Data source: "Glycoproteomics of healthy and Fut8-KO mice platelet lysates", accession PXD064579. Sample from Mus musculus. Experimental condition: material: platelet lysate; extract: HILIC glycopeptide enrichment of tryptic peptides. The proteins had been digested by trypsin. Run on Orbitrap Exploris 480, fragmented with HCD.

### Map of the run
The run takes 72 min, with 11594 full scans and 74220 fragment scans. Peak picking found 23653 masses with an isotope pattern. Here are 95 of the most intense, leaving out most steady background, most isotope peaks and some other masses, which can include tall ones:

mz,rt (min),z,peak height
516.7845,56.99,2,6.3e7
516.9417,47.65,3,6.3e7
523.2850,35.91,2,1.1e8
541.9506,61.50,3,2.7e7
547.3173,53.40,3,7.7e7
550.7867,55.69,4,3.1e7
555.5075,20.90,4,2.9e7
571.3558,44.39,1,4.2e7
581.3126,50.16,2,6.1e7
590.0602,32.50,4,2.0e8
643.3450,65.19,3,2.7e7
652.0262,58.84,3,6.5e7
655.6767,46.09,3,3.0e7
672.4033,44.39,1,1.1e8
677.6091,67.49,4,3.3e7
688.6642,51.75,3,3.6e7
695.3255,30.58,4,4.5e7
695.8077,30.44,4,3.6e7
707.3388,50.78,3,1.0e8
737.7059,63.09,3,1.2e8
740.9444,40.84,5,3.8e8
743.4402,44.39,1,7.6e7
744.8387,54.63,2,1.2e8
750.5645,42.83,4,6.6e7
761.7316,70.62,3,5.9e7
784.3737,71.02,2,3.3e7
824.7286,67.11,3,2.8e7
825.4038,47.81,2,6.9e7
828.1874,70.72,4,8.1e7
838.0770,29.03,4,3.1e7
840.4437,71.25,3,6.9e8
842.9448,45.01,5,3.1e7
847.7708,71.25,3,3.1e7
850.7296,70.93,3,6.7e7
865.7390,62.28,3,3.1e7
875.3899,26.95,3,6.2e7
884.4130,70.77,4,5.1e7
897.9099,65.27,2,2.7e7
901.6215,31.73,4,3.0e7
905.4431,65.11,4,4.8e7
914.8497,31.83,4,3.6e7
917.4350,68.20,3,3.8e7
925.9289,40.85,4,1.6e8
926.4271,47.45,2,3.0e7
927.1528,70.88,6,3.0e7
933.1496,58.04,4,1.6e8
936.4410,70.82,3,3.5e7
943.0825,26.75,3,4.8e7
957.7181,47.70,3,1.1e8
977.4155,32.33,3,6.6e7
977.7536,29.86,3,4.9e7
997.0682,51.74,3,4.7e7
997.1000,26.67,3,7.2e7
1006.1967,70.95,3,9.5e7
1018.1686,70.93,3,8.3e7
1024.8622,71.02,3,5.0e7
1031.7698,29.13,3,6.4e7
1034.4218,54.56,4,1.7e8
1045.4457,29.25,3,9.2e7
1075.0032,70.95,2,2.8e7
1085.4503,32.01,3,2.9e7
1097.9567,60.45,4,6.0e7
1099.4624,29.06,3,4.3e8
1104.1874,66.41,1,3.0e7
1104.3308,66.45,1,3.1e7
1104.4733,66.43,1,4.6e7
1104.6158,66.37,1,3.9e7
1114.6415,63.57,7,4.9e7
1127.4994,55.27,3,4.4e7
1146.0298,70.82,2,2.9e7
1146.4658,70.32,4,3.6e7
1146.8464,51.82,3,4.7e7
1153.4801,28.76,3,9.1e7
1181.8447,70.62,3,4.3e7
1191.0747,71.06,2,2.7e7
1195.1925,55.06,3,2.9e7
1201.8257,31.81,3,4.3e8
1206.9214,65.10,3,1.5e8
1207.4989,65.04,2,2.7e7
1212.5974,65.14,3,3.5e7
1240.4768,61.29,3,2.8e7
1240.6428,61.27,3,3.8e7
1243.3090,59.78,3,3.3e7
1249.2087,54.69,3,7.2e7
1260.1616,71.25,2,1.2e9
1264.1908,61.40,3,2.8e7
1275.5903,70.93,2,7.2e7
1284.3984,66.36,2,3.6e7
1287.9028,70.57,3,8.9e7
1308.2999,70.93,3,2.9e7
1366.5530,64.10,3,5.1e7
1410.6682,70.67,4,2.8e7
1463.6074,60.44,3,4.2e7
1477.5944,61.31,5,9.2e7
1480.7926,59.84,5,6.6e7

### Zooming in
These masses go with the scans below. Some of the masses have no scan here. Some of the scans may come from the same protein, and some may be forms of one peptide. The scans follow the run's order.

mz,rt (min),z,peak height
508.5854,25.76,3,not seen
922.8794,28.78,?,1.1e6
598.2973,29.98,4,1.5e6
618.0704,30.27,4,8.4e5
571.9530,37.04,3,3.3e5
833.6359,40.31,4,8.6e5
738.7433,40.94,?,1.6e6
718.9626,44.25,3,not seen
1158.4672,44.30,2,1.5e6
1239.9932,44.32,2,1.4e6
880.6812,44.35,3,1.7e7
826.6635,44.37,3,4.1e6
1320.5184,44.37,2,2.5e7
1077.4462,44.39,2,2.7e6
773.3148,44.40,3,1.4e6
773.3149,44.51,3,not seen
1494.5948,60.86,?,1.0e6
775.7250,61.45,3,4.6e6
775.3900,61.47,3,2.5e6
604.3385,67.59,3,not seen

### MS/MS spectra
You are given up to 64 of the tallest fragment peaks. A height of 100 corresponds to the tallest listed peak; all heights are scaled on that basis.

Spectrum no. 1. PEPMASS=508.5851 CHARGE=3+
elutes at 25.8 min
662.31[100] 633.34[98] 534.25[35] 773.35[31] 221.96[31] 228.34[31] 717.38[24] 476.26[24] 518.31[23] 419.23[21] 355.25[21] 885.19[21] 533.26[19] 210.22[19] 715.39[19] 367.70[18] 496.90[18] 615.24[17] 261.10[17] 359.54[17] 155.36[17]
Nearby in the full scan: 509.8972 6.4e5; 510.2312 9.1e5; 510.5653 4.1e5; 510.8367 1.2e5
Marked peaks: 662.31 y8+, 633.34 b5+, 534.25 y6+, 773.35 y9-NH3+, 518.31 b4+, 419.23 y5+, 355.25 b3+, 367.70 b6++
Proposed peptide: RVVYDTQGADGASGK (99%)

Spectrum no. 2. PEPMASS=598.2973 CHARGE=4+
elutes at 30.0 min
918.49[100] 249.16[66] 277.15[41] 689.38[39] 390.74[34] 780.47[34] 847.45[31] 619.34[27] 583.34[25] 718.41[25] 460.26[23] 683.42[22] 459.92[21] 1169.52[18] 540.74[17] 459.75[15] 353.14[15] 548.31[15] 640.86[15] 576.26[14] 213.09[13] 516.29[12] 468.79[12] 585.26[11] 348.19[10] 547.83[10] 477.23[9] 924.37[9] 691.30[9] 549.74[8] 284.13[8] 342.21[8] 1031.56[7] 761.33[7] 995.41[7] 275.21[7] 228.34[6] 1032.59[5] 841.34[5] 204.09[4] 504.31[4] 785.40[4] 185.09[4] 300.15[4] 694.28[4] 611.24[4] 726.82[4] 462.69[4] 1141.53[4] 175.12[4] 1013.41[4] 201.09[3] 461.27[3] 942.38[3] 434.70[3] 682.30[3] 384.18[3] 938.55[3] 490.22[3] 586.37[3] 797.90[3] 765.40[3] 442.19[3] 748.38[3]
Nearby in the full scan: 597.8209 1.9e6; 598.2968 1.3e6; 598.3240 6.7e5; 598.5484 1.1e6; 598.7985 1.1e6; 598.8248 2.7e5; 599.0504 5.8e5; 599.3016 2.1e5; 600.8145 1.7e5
Marked peaks: 689.38 y13++, 583.34 y11++, 460.26 y13+++ isotope, 459.92 y13+++, 640.86 y12++, 468.79 y8++, 547.83 y10++, 924.37 b8-H2O+, 995.41 b9-H2O+, 841.34 b7+, 504.31 y9++, 694.28 b6-H2O+, 611.24 b5+, 462.69 b8-H2O++, 175.12 y1+, 1013.41 b9+, 942.38 b8+
Proposed peptide: DHTEQTETAPDASAPPSVRPKR (90%)
Probable second peptide in the scan: YLAEVASGEKK (2+, m/z 597.82): 275.21 y2+, 277.15 b2+, 348.19 b3+, 461.27 y4+, 477.23 b4+, 548.31 y5+, 619.34 y6+, 718.41 y7+, 847.45 y8+, 918.49 y9+

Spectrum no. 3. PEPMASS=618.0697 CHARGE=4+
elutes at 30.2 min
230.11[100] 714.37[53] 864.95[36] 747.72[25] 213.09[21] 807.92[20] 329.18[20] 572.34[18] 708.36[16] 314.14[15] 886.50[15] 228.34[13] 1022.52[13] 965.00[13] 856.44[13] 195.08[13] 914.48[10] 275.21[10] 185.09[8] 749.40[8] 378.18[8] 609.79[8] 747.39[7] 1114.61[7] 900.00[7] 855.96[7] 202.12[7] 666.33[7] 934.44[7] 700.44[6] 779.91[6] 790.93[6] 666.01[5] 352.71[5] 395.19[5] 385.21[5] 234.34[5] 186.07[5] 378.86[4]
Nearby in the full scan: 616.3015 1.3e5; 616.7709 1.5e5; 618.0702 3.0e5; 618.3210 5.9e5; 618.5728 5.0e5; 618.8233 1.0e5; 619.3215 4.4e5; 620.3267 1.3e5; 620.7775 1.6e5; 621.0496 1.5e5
Marked peaks: 230.11 b2+, 714.37 y21+++, 864.95 y17++, 213.09 b2-NH3+, 807.92 y16++, 329.18 b3+, 572.34 y5+, 314.14 int(PDT), 886.50 y8+, 1022.52 y20++, 965.00 y19++, 856.44 y17-NH3++, 914.48 y18++, 275.21 y2+, 747.39 y22+++, 1114.61 y10+, 202.12 a2+, 700.44 y6+
Proposed peptide: TQVPDTVNGGNSGKLDGEKPAEKK (99%)

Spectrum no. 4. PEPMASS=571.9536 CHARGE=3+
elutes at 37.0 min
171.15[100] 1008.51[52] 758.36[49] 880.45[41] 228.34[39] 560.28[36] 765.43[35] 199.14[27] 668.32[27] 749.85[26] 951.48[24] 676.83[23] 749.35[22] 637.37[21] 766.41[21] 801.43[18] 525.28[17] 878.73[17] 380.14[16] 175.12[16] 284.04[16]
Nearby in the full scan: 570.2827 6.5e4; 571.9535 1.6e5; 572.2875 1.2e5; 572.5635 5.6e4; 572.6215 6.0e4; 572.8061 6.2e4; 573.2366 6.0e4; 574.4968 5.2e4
Marked peaks: 171.15 a2+, 1008.51 y11+, 758.36 y15++, 880.45 y9+, 560.28 b5-H2O+, 765.43 y8+, 199.14 b2+, 668.32 y14-NH3++, 749.85 y15-NH3++, 951.48 y10+, 676.83 y14++, 749.35 y15-H2O++, 637.37 y6+, 380.14 int(YDT)
Proposed peptide: VVYDTQGADGASGKAFK (90%)

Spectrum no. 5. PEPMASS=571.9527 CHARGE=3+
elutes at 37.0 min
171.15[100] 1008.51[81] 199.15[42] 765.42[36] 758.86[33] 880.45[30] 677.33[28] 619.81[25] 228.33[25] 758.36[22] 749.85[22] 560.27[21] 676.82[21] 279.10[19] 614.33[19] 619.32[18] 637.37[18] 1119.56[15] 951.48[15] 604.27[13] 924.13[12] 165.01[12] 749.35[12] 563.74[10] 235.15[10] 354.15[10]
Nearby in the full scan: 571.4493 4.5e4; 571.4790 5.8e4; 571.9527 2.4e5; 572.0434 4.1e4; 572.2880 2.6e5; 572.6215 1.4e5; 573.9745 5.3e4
The same precursor as scan 4 and at about the same time. Recurring here: scan 4's b2+, y6+, y8+, y9+, y10+, y11+, y14++ and y15++.
Marked peaks: 171.15 a2+, 1008.51 y11+, 199.15 b2+, 765.42 y8+, 758.86 y15++ isotope, 880.45 y9+, 677.33 y14++ isotope, 758.36 y15++, 749.85 y15-NH3++, 560.27 b5-H2O+, 676.82 y14++, 619.32 y13++, 637.37 y6+, 1119.56 y12-NH3+, 951.48 y10+, 749.35 y15-H2O++
Proposed peptide: VVYDTQGADGASGKAFK (99%)

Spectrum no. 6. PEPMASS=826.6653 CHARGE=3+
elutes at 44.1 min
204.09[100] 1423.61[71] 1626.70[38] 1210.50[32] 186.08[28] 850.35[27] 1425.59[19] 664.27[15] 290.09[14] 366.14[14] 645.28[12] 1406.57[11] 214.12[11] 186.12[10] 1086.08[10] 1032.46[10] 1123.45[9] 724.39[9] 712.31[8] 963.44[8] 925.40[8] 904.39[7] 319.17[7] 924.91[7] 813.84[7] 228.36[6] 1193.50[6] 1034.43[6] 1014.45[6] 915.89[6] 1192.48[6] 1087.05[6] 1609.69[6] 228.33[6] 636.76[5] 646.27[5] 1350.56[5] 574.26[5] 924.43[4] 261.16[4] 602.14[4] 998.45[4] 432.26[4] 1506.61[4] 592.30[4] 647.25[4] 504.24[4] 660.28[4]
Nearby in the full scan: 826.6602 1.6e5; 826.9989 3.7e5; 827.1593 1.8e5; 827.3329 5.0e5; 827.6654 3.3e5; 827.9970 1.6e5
Marked peaks: 204.09 HexNAc, 1423.61 Y0+, 1626.70 Y1+, 1210.50 y9+, 186.08 HexNAc-H2O, 850.35 y6+, 664.27 y5+, 366.14 HexHexNAc, 214.12 b2+, 186.12 a2+, 1123.45 y8+, 712.31 Y0++, 963.44 y7+, 813.84 Y1++, 1034.43 b8+, 1192.48 y9-H2O+, 646.27 y5-H2O+, 574.26 b5+, 261.16 y2+, 647.25 y5-NH3+, 504.24 y4+
Proposed peptide: N(+1054.37)VSC(+57.02)LWC(+57.02)NENK (90%)

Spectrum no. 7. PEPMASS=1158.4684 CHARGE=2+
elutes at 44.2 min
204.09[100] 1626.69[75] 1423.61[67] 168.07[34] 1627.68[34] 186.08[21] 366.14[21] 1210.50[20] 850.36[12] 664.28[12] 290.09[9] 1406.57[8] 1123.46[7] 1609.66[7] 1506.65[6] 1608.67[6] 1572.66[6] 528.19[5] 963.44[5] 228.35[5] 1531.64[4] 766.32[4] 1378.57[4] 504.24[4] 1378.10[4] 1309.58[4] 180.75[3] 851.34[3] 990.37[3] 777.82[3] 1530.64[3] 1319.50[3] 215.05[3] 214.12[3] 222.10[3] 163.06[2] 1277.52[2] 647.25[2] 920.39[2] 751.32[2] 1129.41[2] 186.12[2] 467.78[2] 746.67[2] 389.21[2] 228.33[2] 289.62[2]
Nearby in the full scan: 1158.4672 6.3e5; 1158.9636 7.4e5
Marked peaks: 204.09 HexNAc, 1626.69 Y1+, 1423.61 Y0+, 168.07 HexNAc-2H2O, 186.08 HexNAc-H2O, 366.14 HexHexNAc, 1210.50 y9+, 850.36 y6+, 664.28 y5+, 1123.46 y8+, 528.19 Hex2HexNAc, 963.44 y7+, 504.24 y4+, 1309.58 y10+, 214.12 b2+, 1277.52 b10+, 647.25 y5-NH3+, 186.12 a2+
Proposed peptide: N(+892.32)VSC(+57.02)LWC(+57.02)NENK (90%)

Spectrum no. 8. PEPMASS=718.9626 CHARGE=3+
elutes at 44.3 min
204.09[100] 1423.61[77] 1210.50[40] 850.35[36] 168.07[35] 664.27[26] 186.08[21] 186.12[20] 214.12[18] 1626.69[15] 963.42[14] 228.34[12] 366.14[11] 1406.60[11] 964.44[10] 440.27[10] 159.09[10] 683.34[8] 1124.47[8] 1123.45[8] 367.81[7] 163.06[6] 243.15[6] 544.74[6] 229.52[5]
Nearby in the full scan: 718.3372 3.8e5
Marked peaks: 204.09 HexNAc, 1423.61 Y0+, 1210.50 y9+, 850.35 y6+, 168.07 HexNAc-2H2O, 664.27 y5+, 186.08 HexNAc-H2O, 186.12 a2+, 214.12 b2+, 1626.69 Y1+, 366.14 HexHexNAc, 159.09 imm. W, 243.15 y2-H2O+
Proposed peptide: N(+730.26)VSC(+57.02)LWC(+57.02)NENK isolated at M+1 (90%)

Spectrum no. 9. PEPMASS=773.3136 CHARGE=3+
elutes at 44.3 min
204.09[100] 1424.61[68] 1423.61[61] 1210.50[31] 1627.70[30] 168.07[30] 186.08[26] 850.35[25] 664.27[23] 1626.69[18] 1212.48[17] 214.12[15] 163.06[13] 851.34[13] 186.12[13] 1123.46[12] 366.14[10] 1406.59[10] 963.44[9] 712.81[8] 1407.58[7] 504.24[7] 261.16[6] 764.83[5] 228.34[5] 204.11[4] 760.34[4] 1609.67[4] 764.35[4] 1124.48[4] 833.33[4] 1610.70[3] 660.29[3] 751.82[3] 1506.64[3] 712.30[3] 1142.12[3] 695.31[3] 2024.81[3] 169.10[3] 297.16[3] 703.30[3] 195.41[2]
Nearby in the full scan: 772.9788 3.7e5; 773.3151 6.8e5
Marked peaks: 204.09 HexNAc, 1424.61 Y0+ isotope, 1423.61 Y0+, 1210.50 y9+, 1627.70 Y1+ isotope, 168.07 HexNAc-2H2O, 186.08 HexNAc-H2O, 850.35 y6+, 664.27 y5+, 1626.69 Y1+, 214.12 b2+, 186.12 a2+, 1123.46 y8+, 366.14 HexHexNAc, 963.44 y7+, 504.24 y4+, 261.16 y2+, 760.34 b6+, 833.33 y6-NH3+, 712.30 Y0++
Proposed peptide: N(+892.32)VSC(+57.02)LWC(+57.02)NENK isolated at M+2 (90%)

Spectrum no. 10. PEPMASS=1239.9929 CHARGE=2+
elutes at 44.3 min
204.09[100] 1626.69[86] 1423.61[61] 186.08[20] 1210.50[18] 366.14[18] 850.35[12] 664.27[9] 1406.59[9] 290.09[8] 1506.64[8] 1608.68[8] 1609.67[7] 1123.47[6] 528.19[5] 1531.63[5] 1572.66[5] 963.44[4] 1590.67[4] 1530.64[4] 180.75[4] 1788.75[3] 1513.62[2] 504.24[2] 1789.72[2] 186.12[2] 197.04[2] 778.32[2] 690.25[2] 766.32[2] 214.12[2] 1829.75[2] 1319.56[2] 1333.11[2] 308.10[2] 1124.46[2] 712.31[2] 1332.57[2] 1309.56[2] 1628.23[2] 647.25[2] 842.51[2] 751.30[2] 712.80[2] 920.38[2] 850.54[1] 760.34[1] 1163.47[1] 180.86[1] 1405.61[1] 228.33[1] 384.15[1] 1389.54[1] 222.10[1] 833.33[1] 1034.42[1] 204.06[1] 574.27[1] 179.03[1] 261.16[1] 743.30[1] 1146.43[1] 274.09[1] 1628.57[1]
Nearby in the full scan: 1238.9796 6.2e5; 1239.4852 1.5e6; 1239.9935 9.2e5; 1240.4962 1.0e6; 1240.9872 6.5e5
Marked peaks: 204.09 HexNAc, 1626.69 Y1+, 1423.61 Y0+, 186.08 HexNAc-H2O, 1210.50 y9+, 366.14 HexHexNAc, 850.35 y6+, 664.27 y5+, 1123.47 y8+, 528.19 Hex2HexNAc, 963.44 y7+, 504.24 y4+, 186.12 a2+, 214.12 b2+, 1829.75 Y2+, 712.31 Y0++, 1309.56 y10+, 647.25 y5-NH3+, 920.38 b7+, 760.34 b6+, 1163.47 b9+, 833.33 y6-NH3+, 1034.42 b8+, 574.27 b5+, 261.16 y2+, 1146.43 b9-NH3+
Proposed peptide: NVSC(+57.02)LWC(+57.02)NENK plus an N-glycan near 1054 Da; its composition is open, taking the precursor as the M+1 isotope peak (90%)

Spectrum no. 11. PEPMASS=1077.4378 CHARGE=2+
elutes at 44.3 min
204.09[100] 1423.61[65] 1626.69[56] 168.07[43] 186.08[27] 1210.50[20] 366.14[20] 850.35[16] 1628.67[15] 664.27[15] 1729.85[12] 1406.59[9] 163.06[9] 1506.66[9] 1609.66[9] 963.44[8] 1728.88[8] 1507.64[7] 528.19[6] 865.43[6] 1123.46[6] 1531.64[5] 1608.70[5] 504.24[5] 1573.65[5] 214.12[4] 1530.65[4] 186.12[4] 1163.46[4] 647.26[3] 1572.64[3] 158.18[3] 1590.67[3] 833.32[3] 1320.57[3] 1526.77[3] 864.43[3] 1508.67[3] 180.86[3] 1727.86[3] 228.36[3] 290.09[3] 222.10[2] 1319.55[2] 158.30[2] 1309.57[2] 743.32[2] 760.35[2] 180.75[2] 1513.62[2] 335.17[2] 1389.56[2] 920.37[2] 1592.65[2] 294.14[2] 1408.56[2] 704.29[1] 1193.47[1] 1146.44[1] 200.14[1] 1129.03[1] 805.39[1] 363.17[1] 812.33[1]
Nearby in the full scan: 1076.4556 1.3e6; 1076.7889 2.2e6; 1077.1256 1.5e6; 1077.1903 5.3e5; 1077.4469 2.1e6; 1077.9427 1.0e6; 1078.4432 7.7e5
Marked peaks: 204.09 HexNAc, 1423.61 Y0+, 1626.69 Y1+, 168.07 HexNAc-2H2O, 186.08 HexNAc-H2O, 1210.50 y9+, 366.14 HexHexNAc, 850.35 y6+, 664.27 y5+, 963.44 y7+, 528.19 Hex2HexNAc, 1123.46 y8+, 504.24 y4+, 214.12 b2+, 186.12 a2+, 1163.46 b9+, 833.32 y6-NH3+, 1309.57 y10+, 743.32 b6-NH3+, 760.35 b6+, 920.37 b7+, 1193.47 y9-NH3+, 1146.44 b9-NH3+
Proposed peptide: N(+730.26)VSC(+57.02)LWC(+57.02)NENK (90%)

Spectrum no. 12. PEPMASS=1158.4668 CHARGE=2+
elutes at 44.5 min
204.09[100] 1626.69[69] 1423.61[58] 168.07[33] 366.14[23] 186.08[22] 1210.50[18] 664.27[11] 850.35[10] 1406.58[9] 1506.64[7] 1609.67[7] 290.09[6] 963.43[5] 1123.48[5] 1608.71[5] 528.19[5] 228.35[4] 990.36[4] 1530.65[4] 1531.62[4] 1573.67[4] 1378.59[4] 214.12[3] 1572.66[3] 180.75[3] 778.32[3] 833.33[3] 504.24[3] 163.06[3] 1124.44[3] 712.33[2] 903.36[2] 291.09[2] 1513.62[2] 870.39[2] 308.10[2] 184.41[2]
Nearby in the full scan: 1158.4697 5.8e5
Marked peaks: 204.09 HexNAc, 1626.69 Y1+, 1423.61 Y0+, 168.07 HexNAc-2H2O, 366.14 HexHexNAc, 186.08 HexNAc-H2O, 1210.50 y9+, 664.27 y5+, 850.35 y6+, 963.43 y7+, 1123.48 y8+, 528.19 Hex2HexNAc, 214.12 b2+, 833.33 y6-NH3+, 504.24 y4+, 903.36 b7-NH3+
Proposed peptide: NVSC(+57.02)LWC(+57.02)NENK carrying about 892 Da of N-glycan of unsettled composition (90%)

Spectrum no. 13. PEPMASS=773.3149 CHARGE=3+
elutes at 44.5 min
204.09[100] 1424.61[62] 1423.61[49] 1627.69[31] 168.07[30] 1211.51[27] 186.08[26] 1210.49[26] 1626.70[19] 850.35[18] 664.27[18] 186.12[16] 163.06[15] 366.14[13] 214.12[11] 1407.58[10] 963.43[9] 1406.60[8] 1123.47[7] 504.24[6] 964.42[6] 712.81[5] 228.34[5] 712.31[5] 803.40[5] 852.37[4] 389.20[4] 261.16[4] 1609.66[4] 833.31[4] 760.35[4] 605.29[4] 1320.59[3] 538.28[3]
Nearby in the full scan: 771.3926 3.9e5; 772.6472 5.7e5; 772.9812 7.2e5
Marked peaks: 204.09 HexNAc, 1424.61 Y0+ isotope, 1423.61 Y0+, 1627.69 Y1+ isotope, 168.07 HexNAc-2H2O, 1211.51 y9+ isotope, 186.08 HexNAc-H2O, 1210.49 y9+, 1626.70 Y1+, 850.35 y6+, 664.27 y5+, 186.12 a2+, 366.14 HexHexNAc, 214.12 b2+, 963.43 y7+, 1123.47 y8+, 504.24 y4+, 712.81 Y0++ isotope, 712.31 Y0++, 261.16 y2+, 760.35 b6+
Proposed peptide: N(+892.32)VSC(+57.02)LWC(+57.02)NENK isolated at M+2 (90%)

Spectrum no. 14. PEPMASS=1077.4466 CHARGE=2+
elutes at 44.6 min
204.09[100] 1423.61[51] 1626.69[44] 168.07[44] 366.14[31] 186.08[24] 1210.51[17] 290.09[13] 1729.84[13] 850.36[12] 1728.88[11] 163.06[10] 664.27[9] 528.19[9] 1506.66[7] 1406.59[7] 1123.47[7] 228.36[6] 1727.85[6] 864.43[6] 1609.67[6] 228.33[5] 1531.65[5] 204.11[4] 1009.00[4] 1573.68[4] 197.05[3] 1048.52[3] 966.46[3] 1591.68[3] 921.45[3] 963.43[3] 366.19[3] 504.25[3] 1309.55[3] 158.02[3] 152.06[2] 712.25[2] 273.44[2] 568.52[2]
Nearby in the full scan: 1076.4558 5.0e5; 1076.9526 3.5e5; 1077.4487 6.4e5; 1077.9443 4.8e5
Marked peaks: 204.09 HexNAc, 1423.61 Y0+, 1626.69 Y1+, 168.07 HexNAc-2H2O, 366.14 HexHexNAc, 186.08 HexNAc-H2O, 1210.51 y9+, 850.36 y6+, 664.27 y5+, 528.19 Hex2HexNAc, 1123.47 y8+, 963.43 y7+, 504.25 y4+, 1309.55 y10+
Proposed peptide: N(+730.26)VSC(+57.02)LWC(+57.02)NENK (90%)

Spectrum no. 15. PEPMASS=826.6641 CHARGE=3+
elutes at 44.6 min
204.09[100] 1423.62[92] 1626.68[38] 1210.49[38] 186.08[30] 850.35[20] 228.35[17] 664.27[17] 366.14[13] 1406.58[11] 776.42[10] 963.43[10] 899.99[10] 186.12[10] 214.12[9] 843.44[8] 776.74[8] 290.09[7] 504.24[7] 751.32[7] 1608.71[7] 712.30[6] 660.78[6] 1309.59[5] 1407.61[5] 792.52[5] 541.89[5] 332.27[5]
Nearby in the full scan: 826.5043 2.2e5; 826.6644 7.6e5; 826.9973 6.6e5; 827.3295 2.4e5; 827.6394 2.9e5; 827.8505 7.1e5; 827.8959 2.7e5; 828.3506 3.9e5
Marked peaks: 204.09 HexNAc, 1423.62 Y0+, 1626.68 Y1+, 1210.49 y9+, 186.08 HexNAc-H2O, 850.35 y6+, 664.27 y5+, 366.14 HexHexNAc, 963.43 y7+, 186.12 a2+, 214.12 b2+, 504.24 y4+, 712.30 Y0++
Proposed peptide: N(+1054.37)VSC(+57.02)LWC(+57.02)NENK (90%)

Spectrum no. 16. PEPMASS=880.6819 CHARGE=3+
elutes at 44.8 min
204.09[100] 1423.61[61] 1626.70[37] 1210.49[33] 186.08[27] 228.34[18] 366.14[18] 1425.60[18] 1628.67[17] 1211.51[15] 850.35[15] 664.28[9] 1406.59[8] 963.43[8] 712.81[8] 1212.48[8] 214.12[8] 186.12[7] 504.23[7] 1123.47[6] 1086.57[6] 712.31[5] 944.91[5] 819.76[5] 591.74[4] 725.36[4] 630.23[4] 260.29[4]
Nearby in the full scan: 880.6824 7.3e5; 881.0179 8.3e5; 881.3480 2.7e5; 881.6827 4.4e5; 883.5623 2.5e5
Marked peaks: 204.09 HexNAc, 1423.61 Y0+, 1626.70 Y1+, 1210.49 y9+, 186.08 HexNAc-H2O, 366.14 HexHexNAc, 850.35 y6+, 664.28 y5+, 963.43 y7+, 712.81 Y0++ isotope, 214.12 b2+, 186.12 a2+, 504.23 y4+, 1123.47 y8+, 712.31 Y0++
Proposed peptide: N(+1216.42)VSC(+57.02)LWC(+57.02)NENK (90%)

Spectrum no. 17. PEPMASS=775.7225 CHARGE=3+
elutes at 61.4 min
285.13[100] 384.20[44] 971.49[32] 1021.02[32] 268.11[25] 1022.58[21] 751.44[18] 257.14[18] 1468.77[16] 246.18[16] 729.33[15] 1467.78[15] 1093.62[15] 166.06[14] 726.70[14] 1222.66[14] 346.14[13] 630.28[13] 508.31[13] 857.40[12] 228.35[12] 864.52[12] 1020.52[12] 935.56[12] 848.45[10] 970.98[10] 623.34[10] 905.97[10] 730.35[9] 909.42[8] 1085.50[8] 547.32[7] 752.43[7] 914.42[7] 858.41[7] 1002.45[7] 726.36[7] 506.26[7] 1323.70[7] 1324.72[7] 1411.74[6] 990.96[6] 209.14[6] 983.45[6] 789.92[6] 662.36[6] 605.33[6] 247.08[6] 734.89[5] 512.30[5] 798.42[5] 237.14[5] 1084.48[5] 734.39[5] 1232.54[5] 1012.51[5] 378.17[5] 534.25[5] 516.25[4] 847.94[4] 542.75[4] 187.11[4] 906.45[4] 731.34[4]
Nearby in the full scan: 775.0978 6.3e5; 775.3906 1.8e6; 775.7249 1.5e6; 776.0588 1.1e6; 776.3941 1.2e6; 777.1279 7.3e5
Marked peaks: 285.13 b2+, 384.20 b3+, 971.49 y18++ isotope, 1021.02 y19++ isotope, 1022.58 y9+, 751.44 y6+, 257.14 a2+, 1468.77 y14+ isotope, 246.18 y2+, 729.33 b6+, 1467.78 y14+, 1093.62 y10+, 726.70 y20+++ isotope, 1222.66 y11+, 346.14 int(VMD), 630.28 b5+, 508.31 y4+, 857.40 b7+, 864.52 y7+, 1020.52 y19++, 935.56 y8+, 970.98 y18++, 623.34 y5+, 547.32 y10++, 914.42 b8+, 726.36 y20+++, 506.26 int(KDYV), 1323.70 y12+, 209.14 int(HV-CO), 983.45 b9-H2O+, 789.92 y15-NH3++, 662.36 y12++, 605.33 y5-H2O+, 247.08 int(MD), 734.89 y14++ isotope, 798.42 y15++, 237.14 int(HV), 1084.48 b10-H2O+, 734.39 y14++, 378.17 int(DYV), 847.94 y16++, 542.75 b10-H2O++
Proposed peptide: FHVMDVQGSTEASAIKDYVVK isolated at M+1 (90%)

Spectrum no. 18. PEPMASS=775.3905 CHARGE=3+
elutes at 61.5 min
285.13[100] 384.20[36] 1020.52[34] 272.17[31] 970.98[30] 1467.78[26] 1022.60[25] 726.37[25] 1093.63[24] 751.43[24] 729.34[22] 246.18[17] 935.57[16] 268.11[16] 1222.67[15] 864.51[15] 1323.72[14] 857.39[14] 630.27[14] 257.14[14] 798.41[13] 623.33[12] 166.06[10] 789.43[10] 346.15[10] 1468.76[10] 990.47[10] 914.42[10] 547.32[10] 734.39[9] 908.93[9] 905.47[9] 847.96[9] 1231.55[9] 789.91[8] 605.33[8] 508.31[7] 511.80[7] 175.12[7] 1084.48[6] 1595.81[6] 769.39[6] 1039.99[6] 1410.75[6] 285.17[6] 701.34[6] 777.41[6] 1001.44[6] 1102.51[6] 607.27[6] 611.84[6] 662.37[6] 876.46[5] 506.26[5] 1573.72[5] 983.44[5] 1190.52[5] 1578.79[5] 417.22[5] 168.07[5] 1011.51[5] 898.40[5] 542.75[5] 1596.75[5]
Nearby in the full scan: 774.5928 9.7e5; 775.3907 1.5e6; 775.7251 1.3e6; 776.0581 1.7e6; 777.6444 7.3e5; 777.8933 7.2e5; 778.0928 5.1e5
Marked peaks: 285.13 b2+, 384.20 b3+, 1020.52 y19++, 970.98 y18++, 1467.78 y14+, 1022.60 y9+, 726.37 y20+++, 1093.63 y10+, 751.43 y6+, 729.34 b6+, 246.18 y2+, 935.57 y8+, 1222.67 y11+, 864.51 y7+, 1323.72 y12+, 857.39 b7+, 630.27 b5+, 257.14 a2+, 798.41 y15++, 623.33 y5+, 346.15 int(VMD), 990.47 b18++, 914.42 b8+, 547.32 y10++, 734.39 y14++, 908.93 b17++, 905.47 y17++, 847.96 y16++, 1231.55 b11+, 789.91 y15-NH3++, 605.33 y5-H2O+, 508.31 y4+, 511.80 y9++, 1084.48 b10-H2O+, 1595.81 y15+, 769.39 p-H2O+++, 1039.99 b19++, 1410.75 y13+, 701.34 a6+, 1001.44 b9+, 1102.51 b10+, 607.27 b11-H2O++, 611.84 y11++, 662.37 y12++, 506.26 int(KDYV), 1573.72 b15+, 983.44 b9-H2O+, 1578.79 y15-NH3+, 1011.51 y19-H2O++, 542.75 b10-H2O++
Proposed peptide: FHVMDVQGSTEASAIKDYVVK (99%)

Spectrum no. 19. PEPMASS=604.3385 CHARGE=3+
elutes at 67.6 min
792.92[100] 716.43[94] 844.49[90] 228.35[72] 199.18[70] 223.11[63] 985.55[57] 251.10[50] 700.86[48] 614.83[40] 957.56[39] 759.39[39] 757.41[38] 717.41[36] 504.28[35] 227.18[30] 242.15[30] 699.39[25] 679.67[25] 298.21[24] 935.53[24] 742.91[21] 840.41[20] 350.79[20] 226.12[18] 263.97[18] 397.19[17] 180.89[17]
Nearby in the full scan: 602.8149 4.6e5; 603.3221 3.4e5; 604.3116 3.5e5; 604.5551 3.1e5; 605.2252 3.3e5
Marked peaks: 792.92 y15++, 199.18 a2+, 985.55 y8+, 700.86 y13++, 614.83 y11++, 757.41 y14++, 227.18 b2+, 242.15 int(ALG), 699.39 y5+, 298.21 b3+
Proposed peptide: LLALGDSGVGKTTFLYR (90%)

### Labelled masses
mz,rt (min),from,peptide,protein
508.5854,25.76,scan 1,RVVYDTQGADGASGK,Rab27b
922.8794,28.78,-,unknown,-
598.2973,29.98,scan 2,DHTEQTETAPDASAPPSVRPKR,Ube2o
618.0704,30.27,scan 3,TQVPDTVNGGNSGKLDGEKPAEKK,Rab27b
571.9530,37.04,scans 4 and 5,VVYDTQGADGASGKAFK,Rab27b
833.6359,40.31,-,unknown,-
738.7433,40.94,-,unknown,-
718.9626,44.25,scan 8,N(+730.26)VSC(+57.02)LWC(+57.02)NENK isolated at M+1,Pttg1ip
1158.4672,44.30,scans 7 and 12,N(+892.32)VSC(+57.02)LWC(+57.02)NENK,Pttg1ip
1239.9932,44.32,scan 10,"NVSC(+57.02)LWC(+57.02)NENK with an N-glycan of about 1054 Da, composition not settled, taking the precursor as the M+1 isotope peak",Pttg1ip
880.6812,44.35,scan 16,N(+1216.42)VSC(+57.02)LWC(+57.02)NENK,Pttg1ip
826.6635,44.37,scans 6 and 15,N(+1054.37)VSC(+57.02)LWC(+57.02)NENK,Pttg1ip
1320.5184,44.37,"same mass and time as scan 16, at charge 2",N(+1216.42)VSC(+57.02)LWC(+57.02)NENK,Pttg1ip
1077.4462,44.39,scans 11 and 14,N(+730.26)VSC(+57.02)LWC(+57.02)NENK,Pttg1ip
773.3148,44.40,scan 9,N(+892.32)VSC(+57.02)LWC(+57.02)NENK isolated at M+2,Pttg1ip
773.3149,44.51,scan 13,N(+892.32)VSC(+57.02)LWC(+57.02)NENK isolated at M+2,Pttg1ip
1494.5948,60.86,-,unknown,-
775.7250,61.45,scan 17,FHVMDVQGSTEASAIKDYVVK isolated at M+1,Pdia4
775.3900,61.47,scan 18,FHVMDVQGSTEASAIKDYVVK,Pdia4
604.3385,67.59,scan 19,LLALGDSGVGKTTFLYR,Rab27b

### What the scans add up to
- Scans 1, 3, 4, 5 and 19: 4 peptides of Ras-related protein Rab-27B (Rab27b, Q99P58). These scans cover residues 12-28, 50-67 and 192-215 of its 218 residues.